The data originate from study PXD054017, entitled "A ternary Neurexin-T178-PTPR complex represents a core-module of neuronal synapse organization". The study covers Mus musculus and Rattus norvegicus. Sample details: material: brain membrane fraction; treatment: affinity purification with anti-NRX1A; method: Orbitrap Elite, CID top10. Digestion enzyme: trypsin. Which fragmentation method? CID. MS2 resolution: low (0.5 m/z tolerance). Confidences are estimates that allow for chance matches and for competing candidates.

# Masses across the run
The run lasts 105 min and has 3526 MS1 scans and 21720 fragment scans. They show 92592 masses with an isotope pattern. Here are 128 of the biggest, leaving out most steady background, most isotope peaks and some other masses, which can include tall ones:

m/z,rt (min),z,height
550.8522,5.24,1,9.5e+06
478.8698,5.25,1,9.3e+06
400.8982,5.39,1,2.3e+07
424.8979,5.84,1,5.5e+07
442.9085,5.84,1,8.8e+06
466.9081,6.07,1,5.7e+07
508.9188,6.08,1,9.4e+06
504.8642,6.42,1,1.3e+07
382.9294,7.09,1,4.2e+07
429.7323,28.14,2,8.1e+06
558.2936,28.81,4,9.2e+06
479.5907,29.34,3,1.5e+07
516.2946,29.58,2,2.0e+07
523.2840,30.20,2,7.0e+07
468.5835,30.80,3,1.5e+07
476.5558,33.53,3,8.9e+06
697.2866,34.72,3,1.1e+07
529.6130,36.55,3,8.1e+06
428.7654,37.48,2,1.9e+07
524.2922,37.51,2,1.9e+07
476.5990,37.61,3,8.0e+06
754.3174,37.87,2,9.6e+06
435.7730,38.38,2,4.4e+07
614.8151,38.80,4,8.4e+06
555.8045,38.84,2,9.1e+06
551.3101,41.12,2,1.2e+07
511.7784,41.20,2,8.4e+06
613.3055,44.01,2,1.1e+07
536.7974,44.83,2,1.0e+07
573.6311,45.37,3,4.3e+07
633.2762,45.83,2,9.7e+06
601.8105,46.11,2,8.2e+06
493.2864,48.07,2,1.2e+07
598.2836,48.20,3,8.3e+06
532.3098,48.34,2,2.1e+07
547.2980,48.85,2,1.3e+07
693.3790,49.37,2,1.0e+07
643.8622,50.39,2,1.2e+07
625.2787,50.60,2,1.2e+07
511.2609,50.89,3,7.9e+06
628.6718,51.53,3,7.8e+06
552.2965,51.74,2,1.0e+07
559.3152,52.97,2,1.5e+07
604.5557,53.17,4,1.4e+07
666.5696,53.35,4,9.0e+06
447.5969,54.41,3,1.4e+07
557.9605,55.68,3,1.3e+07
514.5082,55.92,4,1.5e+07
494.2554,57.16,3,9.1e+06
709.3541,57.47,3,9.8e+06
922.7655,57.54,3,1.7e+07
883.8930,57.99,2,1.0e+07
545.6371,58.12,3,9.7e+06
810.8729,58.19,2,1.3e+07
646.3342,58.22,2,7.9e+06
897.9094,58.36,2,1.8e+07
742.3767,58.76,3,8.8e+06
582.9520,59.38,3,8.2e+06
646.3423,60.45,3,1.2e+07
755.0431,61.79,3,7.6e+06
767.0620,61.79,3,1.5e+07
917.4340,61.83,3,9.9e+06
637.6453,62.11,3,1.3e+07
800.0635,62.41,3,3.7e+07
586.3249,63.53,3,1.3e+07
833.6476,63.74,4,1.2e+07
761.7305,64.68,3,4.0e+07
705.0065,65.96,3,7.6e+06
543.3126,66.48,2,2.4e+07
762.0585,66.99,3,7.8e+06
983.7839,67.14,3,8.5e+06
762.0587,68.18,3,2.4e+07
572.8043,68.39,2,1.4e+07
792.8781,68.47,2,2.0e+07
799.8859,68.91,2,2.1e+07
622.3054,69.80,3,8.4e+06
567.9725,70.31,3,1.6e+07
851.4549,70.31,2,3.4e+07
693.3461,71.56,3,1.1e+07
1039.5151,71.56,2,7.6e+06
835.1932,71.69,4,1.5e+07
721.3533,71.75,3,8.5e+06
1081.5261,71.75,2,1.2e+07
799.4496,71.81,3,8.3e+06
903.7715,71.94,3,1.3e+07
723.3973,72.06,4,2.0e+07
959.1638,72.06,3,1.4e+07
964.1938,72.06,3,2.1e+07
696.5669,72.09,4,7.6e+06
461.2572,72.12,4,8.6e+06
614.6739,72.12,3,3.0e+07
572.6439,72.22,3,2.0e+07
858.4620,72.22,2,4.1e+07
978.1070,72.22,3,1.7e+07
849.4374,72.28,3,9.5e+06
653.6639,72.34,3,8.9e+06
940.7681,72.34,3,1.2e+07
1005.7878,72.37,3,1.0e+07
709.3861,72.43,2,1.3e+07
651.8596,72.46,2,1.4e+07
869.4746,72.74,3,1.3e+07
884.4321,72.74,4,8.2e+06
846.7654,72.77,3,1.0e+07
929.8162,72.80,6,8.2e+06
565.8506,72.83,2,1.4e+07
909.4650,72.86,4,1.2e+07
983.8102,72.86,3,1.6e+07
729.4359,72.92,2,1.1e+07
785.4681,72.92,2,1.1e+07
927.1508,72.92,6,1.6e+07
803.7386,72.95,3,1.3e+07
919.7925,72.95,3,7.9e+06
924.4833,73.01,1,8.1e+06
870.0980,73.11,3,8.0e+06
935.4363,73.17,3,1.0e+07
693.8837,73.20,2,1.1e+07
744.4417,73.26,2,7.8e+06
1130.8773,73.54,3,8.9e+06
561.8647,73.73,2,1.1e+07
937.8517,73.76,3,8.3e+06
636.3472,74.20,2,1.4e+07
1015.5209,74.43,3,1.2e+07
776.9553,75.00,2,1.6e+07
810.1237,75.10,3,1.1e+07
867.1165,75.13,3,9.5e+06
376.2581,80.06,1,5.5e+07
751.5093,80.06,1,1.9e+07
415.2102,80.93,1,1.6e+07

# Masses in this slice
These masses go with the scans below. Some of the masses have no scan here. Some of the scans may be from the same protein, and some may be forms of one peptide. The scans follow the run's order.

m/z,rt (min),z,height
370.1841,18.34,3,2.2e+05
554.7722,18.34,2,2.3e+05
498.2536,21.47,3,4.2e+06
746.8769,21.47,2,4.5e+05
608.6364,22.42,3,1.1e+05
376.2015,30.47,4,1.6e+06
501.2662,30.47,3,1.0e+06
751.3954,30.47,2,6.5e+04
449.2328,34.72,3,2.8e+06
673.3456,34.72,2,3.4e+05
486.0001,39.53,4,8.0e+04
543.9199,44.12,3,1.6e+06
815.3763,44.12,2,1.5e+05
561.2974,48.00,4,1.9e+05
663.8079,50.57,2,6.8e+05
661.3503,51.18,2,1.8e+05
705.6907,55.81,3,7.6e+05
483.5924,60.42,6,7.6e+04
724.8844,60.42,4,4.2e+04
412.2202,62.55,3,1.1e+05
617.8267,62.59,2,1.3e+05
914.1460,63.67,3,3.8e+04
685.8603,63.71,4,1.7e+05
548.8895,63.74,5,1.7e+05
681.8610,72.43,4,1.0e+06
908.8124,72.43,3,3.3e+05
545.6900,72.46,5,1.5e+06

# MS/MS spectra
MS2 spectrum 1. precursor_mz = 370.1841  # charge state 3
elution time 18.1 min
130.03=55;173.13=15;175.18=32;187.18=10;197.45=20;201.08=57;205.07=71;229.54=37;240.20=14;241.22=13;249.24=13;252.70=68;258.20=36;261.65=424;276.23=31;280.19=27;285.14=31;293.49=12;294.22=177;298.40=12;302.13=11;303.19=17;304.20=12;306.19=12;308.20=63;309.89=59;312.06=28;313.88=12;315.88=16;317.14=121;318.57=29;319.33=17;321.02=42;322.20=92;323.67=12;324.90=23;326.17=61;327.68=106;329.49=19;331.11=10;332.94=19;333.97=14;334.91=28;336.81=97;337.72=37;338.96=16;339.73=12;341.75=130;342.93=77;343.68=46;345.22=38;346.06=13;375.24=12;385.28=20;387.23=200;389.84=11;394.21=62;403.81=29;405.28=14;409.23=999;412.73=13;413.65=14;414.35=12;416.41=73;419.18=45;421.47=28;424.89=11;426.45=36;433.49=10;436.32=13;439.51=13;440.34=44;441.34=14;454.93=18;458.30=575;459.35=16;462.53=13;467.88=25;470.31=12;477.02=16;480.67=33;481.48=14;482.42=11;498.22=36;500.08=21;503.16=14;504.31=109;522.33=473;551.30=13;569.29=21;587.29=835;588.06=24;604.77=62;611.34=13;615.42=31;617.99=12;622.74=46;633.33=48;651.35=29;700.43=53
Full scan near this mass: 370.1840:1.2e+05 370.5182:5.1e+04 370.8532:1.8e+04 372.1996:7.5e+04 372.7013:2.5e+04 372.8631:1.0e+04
Candidates, best first: {"RTEAELSM[+15.9949]R": "near certain, 99%"}
Source protein: a variant or close relative of SRC kinase signaling inhibitor 1 (Srcin1, Q9QWI6)
Identified fragments:
175.18: y1
258.20: b2
261.65: y4^2+
294.22: b5^2+
317.14: y5-H2O^2+
322.20: y2
326.17: y5^2+
341.75: b6-H2O^2+
387.23: b3
394.21: b7^2+
409.23: y3
458.30: b4
459.35: b4 iso1
504.31: y4-H2O
522.33: y4
587.29: b5
651.35: y5
700.43: b6

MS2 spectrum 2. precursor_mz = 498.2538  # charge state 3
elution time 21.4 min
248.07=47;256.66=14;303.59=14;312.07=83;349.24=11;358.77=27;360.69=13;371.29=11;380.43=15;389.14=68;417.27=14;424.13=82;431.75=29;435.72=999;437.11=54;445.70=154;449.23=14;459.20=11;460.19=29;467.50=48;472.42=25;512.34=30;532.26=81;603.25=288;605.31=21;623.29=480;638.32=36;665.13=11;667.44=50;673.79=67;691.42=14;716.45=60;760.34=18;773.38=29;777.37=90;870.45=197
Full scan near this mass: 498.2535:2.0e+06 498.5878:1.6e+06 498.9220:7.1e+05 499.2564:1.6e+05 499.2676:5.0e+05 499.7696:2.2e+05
Candidates, best first: {"HTQGAQPGLADQAAK": "near certain, 99%"}
Source protein: SRC kinase signaling inhibitor 1 (Srcin1, Q9QWI6)
Identified fragments:
248.07: b5^2+
312.07: b6^2+
358.77: y7^2+
389.14: b8^2+
417.27: y4
424.13: b4
435.72: y9^2+
445.70: b9^2+
472.42: b10-H2O^2+
532.26: y5
603.25: y6
605.31: b6-H2O
623.29: b6
638.32: b13^2+
673.79: b14^2+
716.45: y7
773.38: y8
777.37: b8
870.45: y9

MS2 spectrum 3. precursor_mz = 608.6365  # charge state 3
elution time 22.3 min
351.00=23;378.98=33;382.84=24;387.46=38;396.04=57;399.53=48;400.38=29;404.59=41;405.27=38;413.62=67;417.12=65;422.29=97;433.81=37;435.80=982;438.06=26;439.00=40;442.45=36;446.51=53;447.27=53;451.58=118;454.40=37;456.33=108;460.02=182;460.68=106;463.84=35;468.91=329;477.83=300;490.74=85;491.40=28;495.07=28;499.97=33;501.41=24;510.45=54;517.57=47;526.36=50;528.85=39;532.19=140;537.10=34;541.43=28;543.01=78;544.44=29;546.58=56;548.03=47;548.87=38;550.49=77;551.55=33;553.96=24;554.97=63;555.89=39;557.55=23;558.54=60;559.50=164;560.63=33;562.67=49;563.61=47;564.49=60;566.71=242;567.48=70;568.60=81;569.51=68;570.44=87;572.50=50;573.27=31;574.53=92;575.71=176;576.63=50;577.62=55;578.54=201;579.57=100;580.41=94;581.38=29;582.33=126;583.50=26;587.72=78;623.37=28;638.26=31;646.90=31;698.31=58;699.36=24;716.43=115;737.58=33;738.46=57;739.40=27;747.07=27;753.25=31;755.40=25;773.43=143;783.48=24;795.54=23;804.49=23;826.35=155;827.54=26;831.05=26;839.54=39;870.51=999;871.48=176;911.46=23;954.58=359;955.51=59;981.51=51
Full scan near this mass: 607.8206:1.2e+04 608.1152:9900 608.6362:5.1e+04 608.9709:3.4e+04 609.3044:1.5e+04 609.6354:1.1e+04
Candidates, best first: {"SSR[+0.9840]HTQGAQPGLADQAAK": "toss-up, 45%", "SSRHTQ[+0.9840]GAQPGLADQAAK": "toss-up, 45%"}
Too few site-determining ions to place the modification firmly.
Source protein: SRC kinase signaling inhibitor 1 (Srcin1, Q9QWI6)
Identified fragments (first sequence):
435.80: y9^2+
468.91: b9-H2O^2+
477.83: b9^2+
490.74: y10-H2O^2+
532.19: y5
570.44: b5
716.43: y7
773.43: y8
826.35: b8
827.54: b8 iso1
870.51: y9
871.48: y9 iso1
954.58: b9
955.51: b9 iso1

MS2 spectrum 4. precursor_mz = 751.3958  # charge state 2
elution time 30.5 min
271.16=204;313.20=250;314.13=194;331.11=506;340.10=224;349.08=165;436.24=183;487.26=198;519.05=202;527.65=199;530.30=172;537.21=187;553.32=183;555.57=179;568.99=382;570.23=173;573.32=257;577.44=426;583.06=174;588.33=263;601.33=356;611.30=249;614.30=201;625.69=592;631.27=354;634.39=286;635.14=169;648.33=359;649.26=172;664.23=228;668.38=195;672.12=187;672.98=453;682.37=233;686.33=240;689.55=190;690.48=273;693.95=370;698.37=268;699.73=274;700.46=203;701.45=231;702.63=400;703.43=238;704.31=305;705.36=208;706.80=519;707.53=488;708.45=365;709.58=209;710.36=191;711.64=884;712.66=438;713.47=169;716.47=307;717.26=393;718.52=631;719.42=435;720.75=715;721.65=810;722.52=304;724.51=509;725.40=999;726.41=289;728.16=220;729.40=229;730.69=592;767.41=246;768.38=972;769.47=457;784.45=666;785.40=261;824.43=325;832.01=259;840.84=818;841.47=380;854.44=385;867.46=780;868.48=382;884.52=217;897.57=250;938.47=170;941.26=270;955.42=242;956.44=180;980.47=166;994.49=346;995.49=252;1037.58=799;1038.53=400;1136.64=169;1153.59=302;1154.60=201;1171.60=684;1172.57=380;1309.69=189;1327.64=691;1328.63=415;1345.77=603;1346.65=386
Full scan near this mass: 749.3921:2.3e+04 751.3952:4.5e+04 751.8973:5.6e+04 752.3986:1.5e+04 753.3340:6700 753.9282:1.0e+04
Candidates, best first: {"FSNVGLVHTSERR": "near certain, 99%"}
Source protein: SRC kinase signaling inhibitor 1 (Srcin1, Q9QWI6)
Identified fragments:
313.20: y2-H2O
331.11: y2
349.08: b3
487.26: b5-H2O
530.30: y4-NH3
577.44: y10^2+
634.39: y11^2+
648.33: y5
649.26: y5 iso1
717.26: b7
767.41: y6-H2O
854.44: b8
884.52: y7
938.47: b9-NH3
955.42: b9
956.44: b9 iso1
980.47: y8-NH3
1136.64: y10-NH3
1153.59: y10
1154.60: y10 iso1
1171.60: b11
1172.57: b11 iso1
1309.69: b12-H2O
1327.64: b12
1328.63: b12 iso1

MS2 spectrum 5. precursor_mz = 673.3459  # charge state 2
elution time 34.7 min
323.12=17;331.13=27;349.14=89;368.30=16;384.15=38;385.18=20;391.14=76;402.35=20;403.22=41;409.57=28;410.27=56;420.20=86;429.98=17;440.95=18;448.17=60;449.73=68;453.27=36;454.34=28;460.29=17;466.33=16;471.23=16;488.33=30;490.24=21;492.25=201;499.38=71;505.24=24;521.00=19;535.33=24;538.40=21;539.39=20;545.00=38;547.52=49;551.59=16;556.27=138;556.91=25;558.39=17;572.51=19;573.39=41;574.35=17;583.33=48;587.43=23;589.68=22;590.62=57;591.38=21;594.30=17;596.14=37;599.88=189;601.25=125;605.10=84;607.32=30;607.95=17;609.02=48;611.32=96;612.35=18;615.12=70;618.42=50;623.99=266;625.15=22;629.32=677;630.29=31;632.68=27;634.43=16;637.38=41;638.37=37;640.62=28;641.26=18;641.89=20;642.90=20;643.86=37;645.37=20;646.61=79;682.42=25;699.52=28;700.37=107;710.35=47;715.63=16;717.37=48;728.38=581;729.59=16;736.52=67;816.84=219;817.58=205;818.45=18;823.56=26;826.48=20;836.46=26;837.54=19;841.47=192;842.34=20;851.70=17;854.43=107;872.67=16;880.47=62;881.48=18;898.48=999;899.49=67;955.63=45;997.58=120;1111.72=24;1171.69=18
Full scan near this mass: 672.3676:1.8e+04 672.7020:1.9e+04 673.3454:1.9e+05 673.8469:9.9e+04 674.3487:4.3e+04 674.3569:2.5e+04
Against scan 4, this peptide measures about 156.10 Da lighter. The peaks in common include that scan's b3, b7, b8 and b9. Shifted by that mass, divided by the ion's charge: scan 4's y5 to 492.25 (y4 here), y7 to 728.38 (y6 here), y10 to 997.58 (y9 here), y11^2+ to 556.27 (y10^2+ here).
Candidates, best first: {"FSNVGLVHTSER": "near certain, 99%"}
Source protein: SRC kinase signaling inhibitor 1 (Srcin1, Q9QWI6)
Identified fragments:
331.13: b3-H2O
349.14: b3
391.14: y3
420.20: a4
448.17: b4
449.73: y8^2+
488.33: b5-NH3
492.25: y4
505.24: b5
556.27: y10^2+
599.88: y11^2+
601.25: b6-NH3
611.32: y5-H2O
618.42: b6
629.32: y5
630.29: y5 iso1
700.37: b7-NH3
710.35: y6-H2O
717.37: b7
728.38: y6
826.48: a8
836.46: b8-H2O
841.47: y7
842.34: y7 iso1
854.43: b8
880.47: y8-H2O
898.48: y8
899.49: y8 iso1
955.63: b9
997.58: y9

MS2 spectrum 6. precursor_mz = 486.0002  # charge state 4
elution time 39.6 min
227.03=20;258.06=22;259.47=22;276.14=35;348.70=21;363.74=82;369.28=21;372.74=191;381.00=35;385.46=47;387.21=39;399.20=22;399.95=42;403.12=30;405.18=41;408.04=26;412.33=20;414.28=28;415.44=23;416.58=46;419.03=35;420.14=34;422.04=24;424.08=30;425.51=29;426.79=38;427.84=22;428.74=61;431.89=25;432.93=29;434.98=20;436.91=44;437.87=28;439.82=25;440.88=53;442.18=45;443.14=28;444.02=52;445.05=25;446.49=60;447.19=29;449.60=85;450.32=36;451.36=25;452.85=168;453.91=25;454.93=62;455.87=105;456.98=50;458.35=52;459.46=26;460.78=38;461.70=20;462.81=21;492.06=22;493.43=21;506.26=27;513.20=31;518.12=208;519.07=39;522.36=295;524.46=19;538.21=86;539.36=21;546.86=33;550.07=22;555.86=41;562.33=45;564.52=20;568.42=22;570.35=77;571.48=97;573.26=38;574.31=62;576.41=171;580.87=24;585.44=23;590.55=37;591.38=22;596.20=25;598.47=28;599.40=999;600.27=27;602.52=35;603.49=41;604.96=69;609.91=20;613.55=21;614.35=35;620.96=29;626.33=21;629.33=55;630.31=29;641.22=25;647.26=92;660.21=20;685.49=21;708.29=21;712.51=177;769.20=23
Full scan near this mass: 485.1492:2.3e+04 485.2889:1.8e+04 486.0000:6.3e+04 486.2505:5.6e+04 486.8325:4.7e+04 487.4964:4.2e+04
Candidates, best first: {"DVAHN[+0.9840]HRLVPGPELEEK": "likely, 80%"}
Source protein: a variant or close relative of SRC kinase signaling inhibitor 1 (Srcin1, Q9QWI6), if the peptide is right
Identified fragments:
276.14: y2
372.74: y6^2+
449.60: y8^2+
518.12: y4
519.07: y4 iso1
522.36: b9^2+
538.21: b5
539.36: b5 iso1
576.41: y15^3+
599.40: b11^2+
647.26: y5
712.51: b13^2+

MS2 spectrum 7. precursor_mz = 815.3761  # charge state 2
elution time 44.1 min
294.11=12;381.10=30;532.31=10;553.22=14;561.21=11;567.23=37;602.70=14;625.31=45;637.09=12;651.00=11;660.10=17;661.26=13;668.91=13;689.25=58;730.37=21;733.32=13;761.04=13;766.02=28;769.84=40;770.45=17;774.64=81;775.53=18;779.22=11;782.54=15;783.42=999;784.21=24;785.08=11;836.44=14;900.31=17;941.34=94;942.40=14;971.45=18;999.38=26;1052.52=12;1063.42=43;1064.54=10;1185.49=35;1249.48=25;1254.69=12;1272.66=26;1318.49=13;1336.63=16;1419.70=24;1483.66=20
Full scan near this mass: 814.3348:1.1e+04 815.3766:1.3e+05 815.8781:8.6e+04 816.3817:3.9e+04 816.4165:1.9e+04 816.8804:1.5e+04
Candidates, best first: {"M[+15.9949]REQQPNYWSFK": "near certain, 99%"}
Source protein: a variant or close relative of SRC kinase signaling inhibitor 1 (Srcin1, Q9QWI6)
Identified fragments:
381.10: y3
567.23: y4
625.31: b9^2+
689.25: b5
730.37: y5
941.34: y7
942.40: y7 iso1
1063.42: b8
1064.54: b8 iso1
1249.48: b9

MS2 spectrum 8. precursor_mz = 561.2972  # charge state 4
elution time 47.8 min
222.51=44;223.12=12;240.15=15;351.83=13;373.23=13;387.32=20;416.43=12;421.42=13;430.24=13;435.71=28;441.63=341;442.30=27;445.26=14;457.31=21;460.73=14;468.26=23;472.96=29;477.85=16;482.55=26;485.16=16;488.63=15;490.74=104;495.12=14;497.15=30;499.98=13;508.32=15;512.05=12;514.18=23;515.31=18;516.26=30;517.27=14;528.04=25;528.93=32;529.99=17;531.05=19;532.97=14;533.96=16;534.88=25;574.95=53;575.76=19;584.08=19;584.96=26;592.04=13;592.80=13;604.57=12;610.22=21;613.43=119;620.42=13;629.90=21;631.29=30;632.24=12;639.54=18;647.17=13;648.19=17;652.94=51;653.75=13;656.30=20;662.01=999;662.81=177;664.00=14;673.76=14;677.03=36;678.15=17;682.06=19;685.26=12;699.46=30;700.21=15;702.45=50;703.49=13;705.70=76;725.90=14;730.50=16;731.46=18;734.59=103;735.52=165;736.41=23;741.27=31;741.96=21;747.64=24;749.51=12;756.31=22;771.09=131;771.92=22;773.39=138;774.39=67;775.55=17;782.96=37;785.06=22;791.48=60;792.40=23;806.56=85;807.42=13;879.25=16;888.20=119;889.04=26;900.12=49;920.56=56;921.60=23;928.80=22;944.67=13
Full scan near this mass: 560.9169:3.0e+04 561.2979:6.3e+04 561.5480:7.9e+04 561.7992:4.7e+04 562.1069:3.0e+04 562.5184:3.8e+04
Candidates, best first: {"KEPLYAAFPGSHLTNGDLRR": "near certain, 99%"}
Source protein: SRC kinase signaling inhibitor 1 (Srcin1, Q9QWI6)
Identified fragments:
441.63: y12^3+
468.26: b4
490.74: y13^3+
584.96: y10^2+
613.43: y11^2+ or b5-H2O
631.29: b5
632.24: b5 iso1
662.01: y12^2+
702.45: b6
703.49: b6 iso1
735.52: y13^2+
771.09: y14^2+
773.39: b7
774.39: b7 iso1
806.56: y15^2+
888.20: y16^2+
900.12: b17^2+
920.56: b8
921.60: b8 iso1

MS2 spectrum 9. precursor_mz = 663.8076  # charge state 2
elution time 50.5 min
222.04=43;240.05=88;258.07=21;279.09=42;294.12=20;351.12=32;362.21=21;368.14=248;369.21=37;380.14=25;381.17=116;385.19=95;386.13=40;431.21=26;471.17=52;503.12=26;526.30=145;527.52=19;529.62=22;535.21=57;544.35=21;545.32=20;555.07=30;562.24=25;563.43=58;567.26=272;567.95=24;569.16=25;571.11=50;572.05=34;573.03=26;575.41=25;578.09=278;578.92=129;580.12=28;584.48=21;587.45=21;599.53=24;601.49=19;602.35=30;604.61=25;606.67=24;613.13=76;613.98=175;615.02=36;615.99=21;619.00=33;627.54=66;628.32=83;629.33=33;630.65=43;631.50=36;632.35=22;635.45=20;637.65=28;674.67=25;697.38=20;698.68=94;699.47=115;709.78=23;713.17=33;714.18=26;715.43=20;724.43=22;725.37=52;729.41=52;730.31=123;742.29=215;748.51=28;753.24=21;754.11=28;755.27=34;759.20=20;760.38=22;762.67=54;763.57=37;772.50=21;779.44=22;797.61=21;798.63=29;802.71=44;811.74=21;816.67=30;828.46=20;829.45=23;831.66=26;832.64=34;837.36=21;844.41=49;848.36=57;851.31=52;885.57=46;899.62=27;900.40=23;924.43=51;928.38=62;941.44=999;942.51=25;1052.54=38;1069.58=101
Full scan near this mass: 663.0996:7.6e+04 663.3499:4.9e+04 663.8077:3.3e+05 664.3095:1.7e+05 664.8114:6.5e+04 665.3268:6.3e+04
Against scan 7, this peptide measures about 303.14 Da lighter. The peaks in common include that scan's y3, y4, y5 and y7. Shifted by that mass: scan 7's b8 to 760.38 (b6 here).
Candidates, best first: {"EQQPNYWSFK": "near certain, 99%"}
Source protein: a variant or close relative of SRC kinase signaling inhibitor 1 (Srcin1, Q9QWI6)
Identified fragments:
240.05: b2-H2O
258.07: b2
294.12: y2
368.14: b3-H2O
381.17: y3
526.30: y8-H2O^2+
567.26: y4
730.31: y5
742.29: b6-H2O
760.38: b6
844.41: y6
924.43: y7-NH3
928.38: b7-H2O
941.44: y7
942.51: y7 iso1
1069.58: y8

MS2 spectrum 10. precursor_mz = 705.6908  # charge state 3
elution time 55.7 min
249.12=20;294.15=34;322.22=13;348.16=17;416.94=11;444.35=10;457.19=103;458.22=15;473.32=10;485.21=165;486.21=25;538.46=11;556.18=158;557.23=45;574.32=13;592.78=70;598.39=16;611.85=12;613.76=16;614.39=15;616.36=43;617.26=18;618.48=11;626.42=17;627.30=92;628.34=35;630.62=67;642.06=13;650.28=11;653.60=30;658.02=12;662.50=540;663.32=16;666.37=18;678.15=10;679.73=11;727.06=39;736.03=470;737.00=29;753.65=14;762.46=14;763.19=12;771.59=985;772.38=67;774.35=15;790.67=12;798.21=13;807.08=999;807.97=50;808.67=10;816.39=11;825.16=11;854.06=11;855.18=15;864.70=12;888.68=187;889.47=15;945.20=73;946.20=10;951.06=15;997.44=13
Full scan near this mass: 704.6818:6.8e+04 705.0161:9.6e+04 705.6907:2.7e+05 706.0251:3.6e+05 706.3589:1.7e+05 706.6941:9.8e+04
Candidates, best first: {"EPLYAAFPGSHLTN[+0.9840]GDLRR": "very likely, 95%"}
Source protein: SRC kinase signaling inhibitor 1 (Srcin1, Q9QWI6)
Identified fragments:
485.21: b4-H2O or y13-H2O^3+
556.18: b5-H2O
557.23: b5-H2O iso1
592.78: y16^3+
616.36: y5
617.26: y5 iso1
627.30: b6-H2O
628.34: b6-H2O iso1
630.62: y17^3+
662.50: y12^2+
727.06: y13-H2O^2+
736.03: y13^2+
771.59: y14^2+
807.08: y15^2+
888.68: y16^2+
945.20: y17^2+

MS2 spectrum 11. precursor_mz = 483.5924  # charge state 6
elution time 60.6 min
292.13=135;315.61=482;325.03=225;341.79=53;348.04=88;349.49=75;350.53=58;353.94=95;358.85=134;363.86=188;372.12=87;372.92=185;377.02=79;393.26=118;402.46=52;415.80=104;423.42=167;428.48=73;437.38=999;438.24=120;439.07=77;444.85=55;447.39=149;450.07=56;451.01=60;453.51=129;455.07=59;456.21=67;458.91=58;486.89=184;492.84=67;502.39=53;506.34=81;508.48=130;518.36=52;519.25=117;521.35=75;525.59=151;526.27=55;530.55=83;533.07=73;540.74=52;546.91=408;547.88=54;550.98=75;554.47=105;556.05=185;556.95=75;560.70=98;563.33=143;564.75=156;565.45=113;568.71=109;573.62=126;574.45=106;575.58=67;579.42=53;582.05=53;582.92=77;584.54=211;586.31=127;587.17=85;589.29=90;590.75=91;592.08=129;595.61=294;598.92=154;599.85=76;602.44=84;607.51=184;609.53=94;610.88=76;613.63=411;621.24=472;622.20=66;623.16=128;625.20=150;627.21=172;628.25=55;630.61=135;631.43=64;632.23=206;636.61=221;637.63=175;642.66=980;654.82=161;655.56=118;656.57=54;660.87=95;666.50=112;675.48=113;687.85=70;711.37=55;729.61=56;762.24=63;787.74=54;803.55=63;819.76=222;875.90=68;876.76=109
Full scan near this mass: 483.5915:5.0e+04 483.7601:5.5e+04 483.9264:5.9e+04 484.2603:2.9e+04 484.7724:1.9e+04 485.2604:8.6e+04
Candidates, best first: {"RVHITHEVSSLDTLHALIAHM[+15.9949]FPQK": "near certain, 99%"}
Source protein: SRC kinase signaling inhibitor 1 (Srcin1, Q9QWI6)
Identified fragments:
372.12: y3
372.92: b6^2+
393.26: b3
437.38: b7^2+
506.34: b4
519.25: y4
530.55: b9^2+ or b14^3+
546.91: y14^3+
613.63: y16^3+
642.66: y17^3+
666.50: y5
819.76: y14^2+

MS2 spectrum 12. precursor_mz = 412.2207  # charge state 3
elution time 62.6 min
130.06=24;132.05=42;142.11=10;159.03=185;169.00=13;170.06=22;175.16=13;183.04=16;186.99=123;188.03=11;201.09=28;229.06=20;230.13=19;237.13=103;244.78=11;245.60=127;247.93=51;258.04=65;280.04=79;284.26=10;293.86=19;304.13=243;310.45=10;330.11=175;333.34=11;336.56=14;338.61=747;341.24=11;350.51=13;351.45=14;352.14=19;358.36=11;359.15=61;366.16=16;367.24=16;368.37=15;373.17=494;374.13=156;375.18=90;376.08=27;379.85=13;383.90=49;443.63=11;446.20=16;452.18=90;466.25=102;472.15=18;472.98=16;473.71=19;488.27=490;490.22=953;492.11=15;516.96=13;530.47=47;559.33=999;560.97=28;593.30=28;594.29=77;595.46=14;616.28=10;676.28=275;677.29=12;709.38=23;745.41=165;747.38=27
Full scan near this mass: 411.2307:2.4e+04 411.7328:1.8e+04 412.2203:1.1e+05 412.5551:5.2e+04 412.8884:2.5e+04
Candidates, best first: {"RFALAWWER": "near certain, 99%"}
Source protein: SRC kinase signaling inhibitor 1 (Srcin1, Q9QWI6)
Identified fragments:
159.03: W immonium
245.60: y3^2+
280.04: b5^2+
304.13: y2 or b2
330.11: y4-NH3^2+ or y4-H2O^2+
338.61: y4^2+
373.17: b6^2+
466.25: y7^2+ or b7^2+
488.27: b4
490.22: y3
559.33: b5
676.28: y4
677.29: y4 iso1
745.41: b6
747.38: y5

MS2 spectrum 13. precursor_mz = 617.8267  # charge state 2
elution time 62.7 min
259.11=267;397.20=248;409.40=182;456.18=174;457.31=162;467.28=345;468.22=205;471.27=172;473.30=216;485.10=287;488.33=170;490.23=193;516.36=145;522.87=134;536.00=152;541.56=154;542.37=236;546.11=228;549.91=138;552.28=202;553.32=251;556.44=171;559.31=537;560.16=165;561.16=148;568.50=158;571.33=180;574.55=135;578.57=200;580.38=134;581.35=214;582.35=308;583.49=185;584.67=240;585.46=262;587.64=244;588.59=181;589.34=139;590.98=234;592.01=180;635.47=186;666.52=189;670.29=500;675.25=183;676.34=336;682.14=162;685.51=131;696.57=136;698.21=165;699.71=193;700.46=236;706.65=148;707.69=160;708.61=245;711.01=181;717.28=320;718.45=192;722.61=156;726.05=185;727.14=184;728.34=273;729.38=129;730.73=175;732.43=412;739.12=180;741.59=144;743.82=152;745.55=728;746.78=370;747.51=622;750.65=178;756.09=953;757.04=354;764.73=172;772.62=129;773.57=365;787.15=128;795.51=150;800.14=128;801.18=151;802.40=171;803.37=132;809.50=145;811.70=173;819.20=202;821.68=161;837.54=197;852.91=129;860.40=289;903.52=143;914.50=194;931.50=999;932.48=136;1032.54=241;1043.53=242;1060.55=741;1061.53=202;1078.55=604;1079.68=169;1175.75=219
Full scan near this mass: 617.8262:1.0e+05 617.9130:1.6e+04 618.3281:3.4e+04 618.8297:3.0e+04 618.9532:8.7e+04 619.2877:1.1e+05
Same neutral mass as scan 12, in a different charge state and at about the same time. The peaks in common include scan 12's b4, b5, b6, y3, y4 and y5.
Candidates, best first: {"RFALAWWER": "near certain, 99%"}
Source protein: SRC kinase signaling inhibitor 1 (Srcin1, Q9QWI6)
Identified fragments:
471.27: b4-NH3
488.33: b4
490.23: y3
559.31: b5
560.16: b5 iso1
676.34: y4
745.55: b6
747.51: y5
860.40: y6
914.50: b7-NH3 or y7-NH3
931.50: y7
932.48: y7 iso1
1043.53: b8-NH3
1060.55: b8
1078.55: y8
1079.68: y8 iso1

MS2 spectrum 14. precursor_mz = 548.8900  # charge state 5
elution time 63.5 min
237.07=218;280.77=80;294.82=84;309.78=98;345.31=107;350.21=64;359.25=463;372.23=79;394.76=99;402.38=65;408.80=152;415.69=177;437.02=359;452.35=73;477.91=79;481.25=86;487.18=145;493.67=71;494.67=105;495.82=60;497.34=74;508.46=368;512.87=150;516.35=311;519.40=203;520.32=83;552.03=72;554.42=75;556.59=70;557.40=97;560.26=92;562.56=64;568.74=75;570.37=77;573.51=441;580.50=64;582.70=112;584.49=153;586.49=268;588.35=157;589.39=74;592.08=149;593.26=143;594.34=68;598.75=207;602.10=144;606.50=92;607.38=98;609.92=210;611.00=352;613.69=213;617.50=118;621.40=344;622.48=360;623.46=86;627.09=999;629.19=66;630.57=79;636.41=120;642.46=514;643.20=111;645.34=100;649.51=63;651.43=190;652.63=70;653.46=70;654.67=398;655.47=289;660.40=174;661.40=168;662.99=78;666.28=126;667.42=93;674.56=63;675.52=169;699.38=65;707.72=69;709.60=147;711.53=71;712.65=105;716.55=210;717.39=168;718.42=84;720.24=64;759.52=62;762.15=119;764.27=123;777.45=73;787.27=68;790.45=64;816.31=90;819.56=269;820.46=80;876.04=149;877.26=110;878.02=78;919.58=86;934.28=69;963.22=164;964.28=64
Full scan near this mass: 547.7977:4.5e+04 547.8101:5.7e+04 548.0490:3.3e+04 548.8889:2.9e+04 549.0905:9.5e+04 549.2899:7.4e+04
Against scan 11, this peptide measures about 156.10 Da lighter. Shared peaks include scan 11's y3, y4, y5, y14^2+ and y17^3+. Shifted by that mass, divided by the ion's charge: that scan's b3 to 237.07 (b2 here), b4 to 350.21 (b3 here), b6^2+ to 294.82 (b5^2+ here), b7^2+ to 359.25 (b6^2+ here).
Candidates, best first: {"VHITHEVSSLDTLHALIAHM[+15.9949]FPQK": "near certain, 99%"}
Source protein: SRC kinase signaling inhibitor 1 (Srcin1, Q9QWI6)
Identified fragments:
237.07: b2
294.82: b5^2+
350.21: b3
359.25: b6^2+
372.23: y3
408.80: b7^2+
508.46: y13^3+
519.40: y4
520.32: y4 iso1
570.37: b5-H2O
586.49: y10^2+
588.35: b5
589.39: b5 iso1
609.92: b11^2+
642.46: y17^3+
660.40: b12^2+
666.28: y5
699.38: b6-H2O
711.53: y12^2+
762.15: y13^2+
816.31: b7
819.56: y14^2+
876.04: y15^2+
919.58: y16^2+
963.22: y17^2+

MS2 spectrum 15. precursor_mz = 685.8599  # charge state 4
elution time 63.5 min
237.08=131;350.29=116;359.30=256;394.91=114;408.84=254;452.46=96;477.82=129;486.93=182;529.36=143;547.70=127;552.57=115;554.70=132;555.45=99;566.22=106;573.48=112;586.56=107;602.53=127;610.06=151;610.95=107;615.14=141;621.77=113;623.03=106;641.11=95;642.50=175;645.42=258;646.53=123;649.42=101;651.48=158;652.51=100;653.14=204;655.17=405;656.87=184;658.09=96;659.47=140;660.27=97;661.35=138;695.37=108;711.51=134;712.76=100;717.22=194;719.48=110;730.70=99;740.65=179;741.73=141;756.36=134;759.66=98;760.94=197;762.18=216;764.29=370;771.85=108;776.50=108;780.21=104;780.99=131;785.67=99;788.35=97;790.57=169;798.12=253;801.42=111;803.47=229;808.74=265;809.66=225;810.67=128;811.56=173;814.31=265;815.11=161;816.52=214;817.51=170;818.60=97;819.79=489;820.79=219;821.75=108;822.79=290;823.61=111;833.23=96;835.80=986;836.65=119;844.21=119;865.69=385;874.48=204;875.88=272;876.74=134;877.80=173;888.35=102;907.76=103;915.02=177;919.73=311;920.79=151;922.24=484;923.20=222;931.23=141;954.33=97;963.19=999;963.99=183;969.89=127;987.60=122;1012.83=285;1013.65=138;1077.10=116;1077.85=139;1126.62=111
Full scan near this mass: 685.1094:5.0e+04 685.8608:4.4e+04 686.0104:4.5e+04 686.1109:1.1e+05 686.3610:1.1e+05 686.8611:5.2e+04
Same neutral mass as scan 14, in a different charge state and at about the same time. The peaks in common include scan 14's b3, b7, b11^2+, y12^2+, y13^2+, y14^2+, y16^2+ and y17^2+.
Candidates, best first: {"VHITHEVSSLDTLHALIAHM[+15.9949]FPQK": "near certain, 99%"}
Source protein: SRC kinase signaling inhibitor 1 (Srcin1, Q9QWI6)
Identified fragments:
237.08: b2
350.29: b3
452.46: b8^2+
552.57: b10^2+
610.06: b11^2+
655.17: y11^2+
711.51: y12^2+
717.22: b13^2+ or b6
762.18: y13^2+
764.29: y20^3+
785.67: b14^2+
803.47: y6
816.52: b7
819.79: y14^2+
835.80: y22^3+
865.69: b23^3+
874.48: y7
877.80: b16^2+
919.73: y16^2+
963.19: y17^2+
987.60: y8
1012.83: y18^2+
1077.10: y19^2+

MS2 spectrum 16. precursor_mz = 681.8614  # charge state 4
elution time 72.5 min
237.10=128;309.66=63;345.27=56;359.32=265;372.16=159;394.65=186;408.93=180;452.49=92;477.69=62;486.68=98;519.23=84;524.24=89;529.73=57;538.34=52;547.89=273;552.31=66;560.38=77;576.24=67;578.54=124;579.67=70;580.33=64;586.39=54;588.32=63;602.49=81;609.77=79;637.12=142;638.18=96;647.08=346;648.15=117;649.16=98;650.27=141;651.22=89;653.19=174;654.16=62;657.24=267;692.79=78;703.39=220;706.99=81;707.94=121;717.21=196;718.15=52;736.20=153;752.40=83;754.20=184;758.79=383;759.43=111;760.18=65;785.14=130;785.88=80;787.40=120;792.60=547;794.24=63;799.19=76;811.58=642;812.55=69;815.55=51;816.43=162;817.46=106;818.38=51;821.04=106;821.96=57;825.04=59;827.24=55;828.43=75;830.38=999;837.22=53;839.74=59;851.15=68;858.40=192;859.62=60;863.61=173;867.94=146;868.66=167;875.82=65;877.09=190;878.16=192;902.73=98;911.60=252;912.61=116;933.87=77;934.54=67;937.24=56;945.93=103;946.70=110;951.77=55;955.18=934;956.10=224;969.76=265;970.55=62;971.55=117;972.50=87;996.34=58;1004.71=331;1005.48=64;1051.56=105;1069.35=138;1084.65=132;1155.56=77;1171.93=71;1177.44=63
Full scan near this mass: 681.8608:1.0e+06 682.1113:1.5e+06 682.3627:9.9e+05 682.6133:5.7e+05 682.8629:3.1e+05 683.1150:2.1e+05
Relative to scan 15, the neutral mass is about 15.99 Da lighter. The peaks in common include scan 15's b2, b7, b8^2+ and b10^2+. Shifted by that mass, divided by the ion's charge: that scan's y6 to 787.40, y7 to 858.40, y8 to 971.55, y12^2+ to 703.39, y13^2+ to 754.20.
Candidates, best first: {"VHITHEVSSLDTLHALIAHMFPQK": "near certain, 99%"}
Source protein: SRC kinase signaling inhibitor 1 (Srcin1, Q9QWI6)
Identified fragments:
237.10: b2
359.32: b6^2+
372.16: y3
408.93: b7^2+
452.49: b8^2+
519.23: y4
547.89: b15^3+
552.31: b10^2+
578.54: y10^2+
588.32: b5
647.08: y11^2+ or b18^3+
650.27: y5
703.39: y12^2+
717.21: b6 or b13^2+
754.20: y13^2+
758.79: y20^3+
787.40: y6
792.60: y21^3+
811.58: y14^2+
816.43: b7
817.46: b7 iso1
821.04: b15^2+
830.38: y22^3+
858.40: y7
867.94: y15^2+
911.60: y16^2+
955.18: y17^2+
969.76: b18^2+
971.55: y8
1004.71: y18^2+
1069.35: y19^2+
1084.65: y9
1155.56: y10

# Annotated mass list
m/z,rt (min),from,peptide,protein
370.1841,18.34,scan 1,RTEAELSM[+15.9949]R,a variant or close relative of Srcin1
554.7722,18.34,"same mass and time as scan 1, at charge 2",RTEAELSM[+15.9949]R,a variant or close relative of Srcin1
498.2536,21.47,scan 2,HTQGAQPGLADQAAK,Srcin1
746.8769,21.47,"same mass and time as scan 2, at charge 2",HTQGAQPGLADQAAK,Srcin1
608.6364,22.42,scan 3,SSR[+0.9840]HTQGAQPGLADQAAK (site uncertain),Srcin1
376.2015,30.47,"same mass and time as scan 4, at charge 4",FSNVGLVHTSERR,Srcin1
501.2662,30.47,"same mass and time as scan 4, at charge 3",FSNVGLVHTSERR,Srcin1
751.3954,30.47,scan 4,FSNVGLVHTSERR,Srcin1
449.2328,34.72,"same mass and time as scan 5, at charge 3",FSNVGLVHTSER,Srcin1
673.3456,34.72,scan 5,FSNVGLVHTSER,Srcin1
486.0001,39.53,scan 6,DVAHN[+0.9840]HRLVPGPELEEK (uncertain),"a variant or close relative of Srcin1, if the peptide is right"
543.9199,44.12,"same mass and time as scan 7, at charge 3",M[+15.9949]REQQPNYWSFK,a variant or close relative of Srcin1
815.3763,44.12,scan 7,M[+15.9949]REQQPNYWSFK,a variant or close relative of Srcin1
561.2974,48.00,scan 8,KEPLYAAFPGSHLTNGDLRR,Srcin1
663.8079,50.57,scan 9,EQQPNYWSFK,a variant or close relative of Srcin1
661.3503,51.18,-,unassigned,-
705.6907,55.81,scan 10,EPLYAAFPGSHLTN[+0.9840]GDLRR,Srcin1
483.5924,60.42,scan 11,RVHITHEVSSLDTLHALIAHM[+15.9949]FPQK,Srcin1
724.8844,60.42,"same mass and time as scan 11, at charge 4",RVHITHEVSSLDTLHALIAHM[+15.9949]FPQK,Srcin1
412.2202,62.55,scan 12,RFALAWWER,Srcin1
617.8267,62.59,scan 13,RFALAWWER,Srcin1
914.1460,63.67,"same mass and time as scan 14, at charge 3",VHITHEVSSLDTLHALIAHM[+15.9949]FPQK,Srcin1
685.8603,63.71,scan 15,VHITHEVSSLDTLHALIAHM[+15.9949]FPQK,Srcin1
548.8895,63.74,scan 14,VHITHEVSSLDTLHALIAHM[+15.9949]FPQK,Srcin1
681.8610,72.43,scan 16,VHITHEVSSLDTLHALIAHMFPQK,Srcin1
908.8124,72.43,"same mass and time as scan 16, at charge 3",VHITHEVSSLDTLHALIAHMFPQK,Srcin1
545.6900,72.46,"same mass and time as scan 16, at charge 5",VHITHEVSSLDTLHALIAHMFPQK,Srcin1

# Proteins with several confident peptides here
- Scans 1, 2, 3, 4, 5, 7, 8, 9, 10, 11, 12, 13, 14, 15 and 16: 12 peptides of SRC kinase signaling inhibitor 1 (Srcin1, Q9QWI6) or of its close relatives. Scan 6 may belong here too.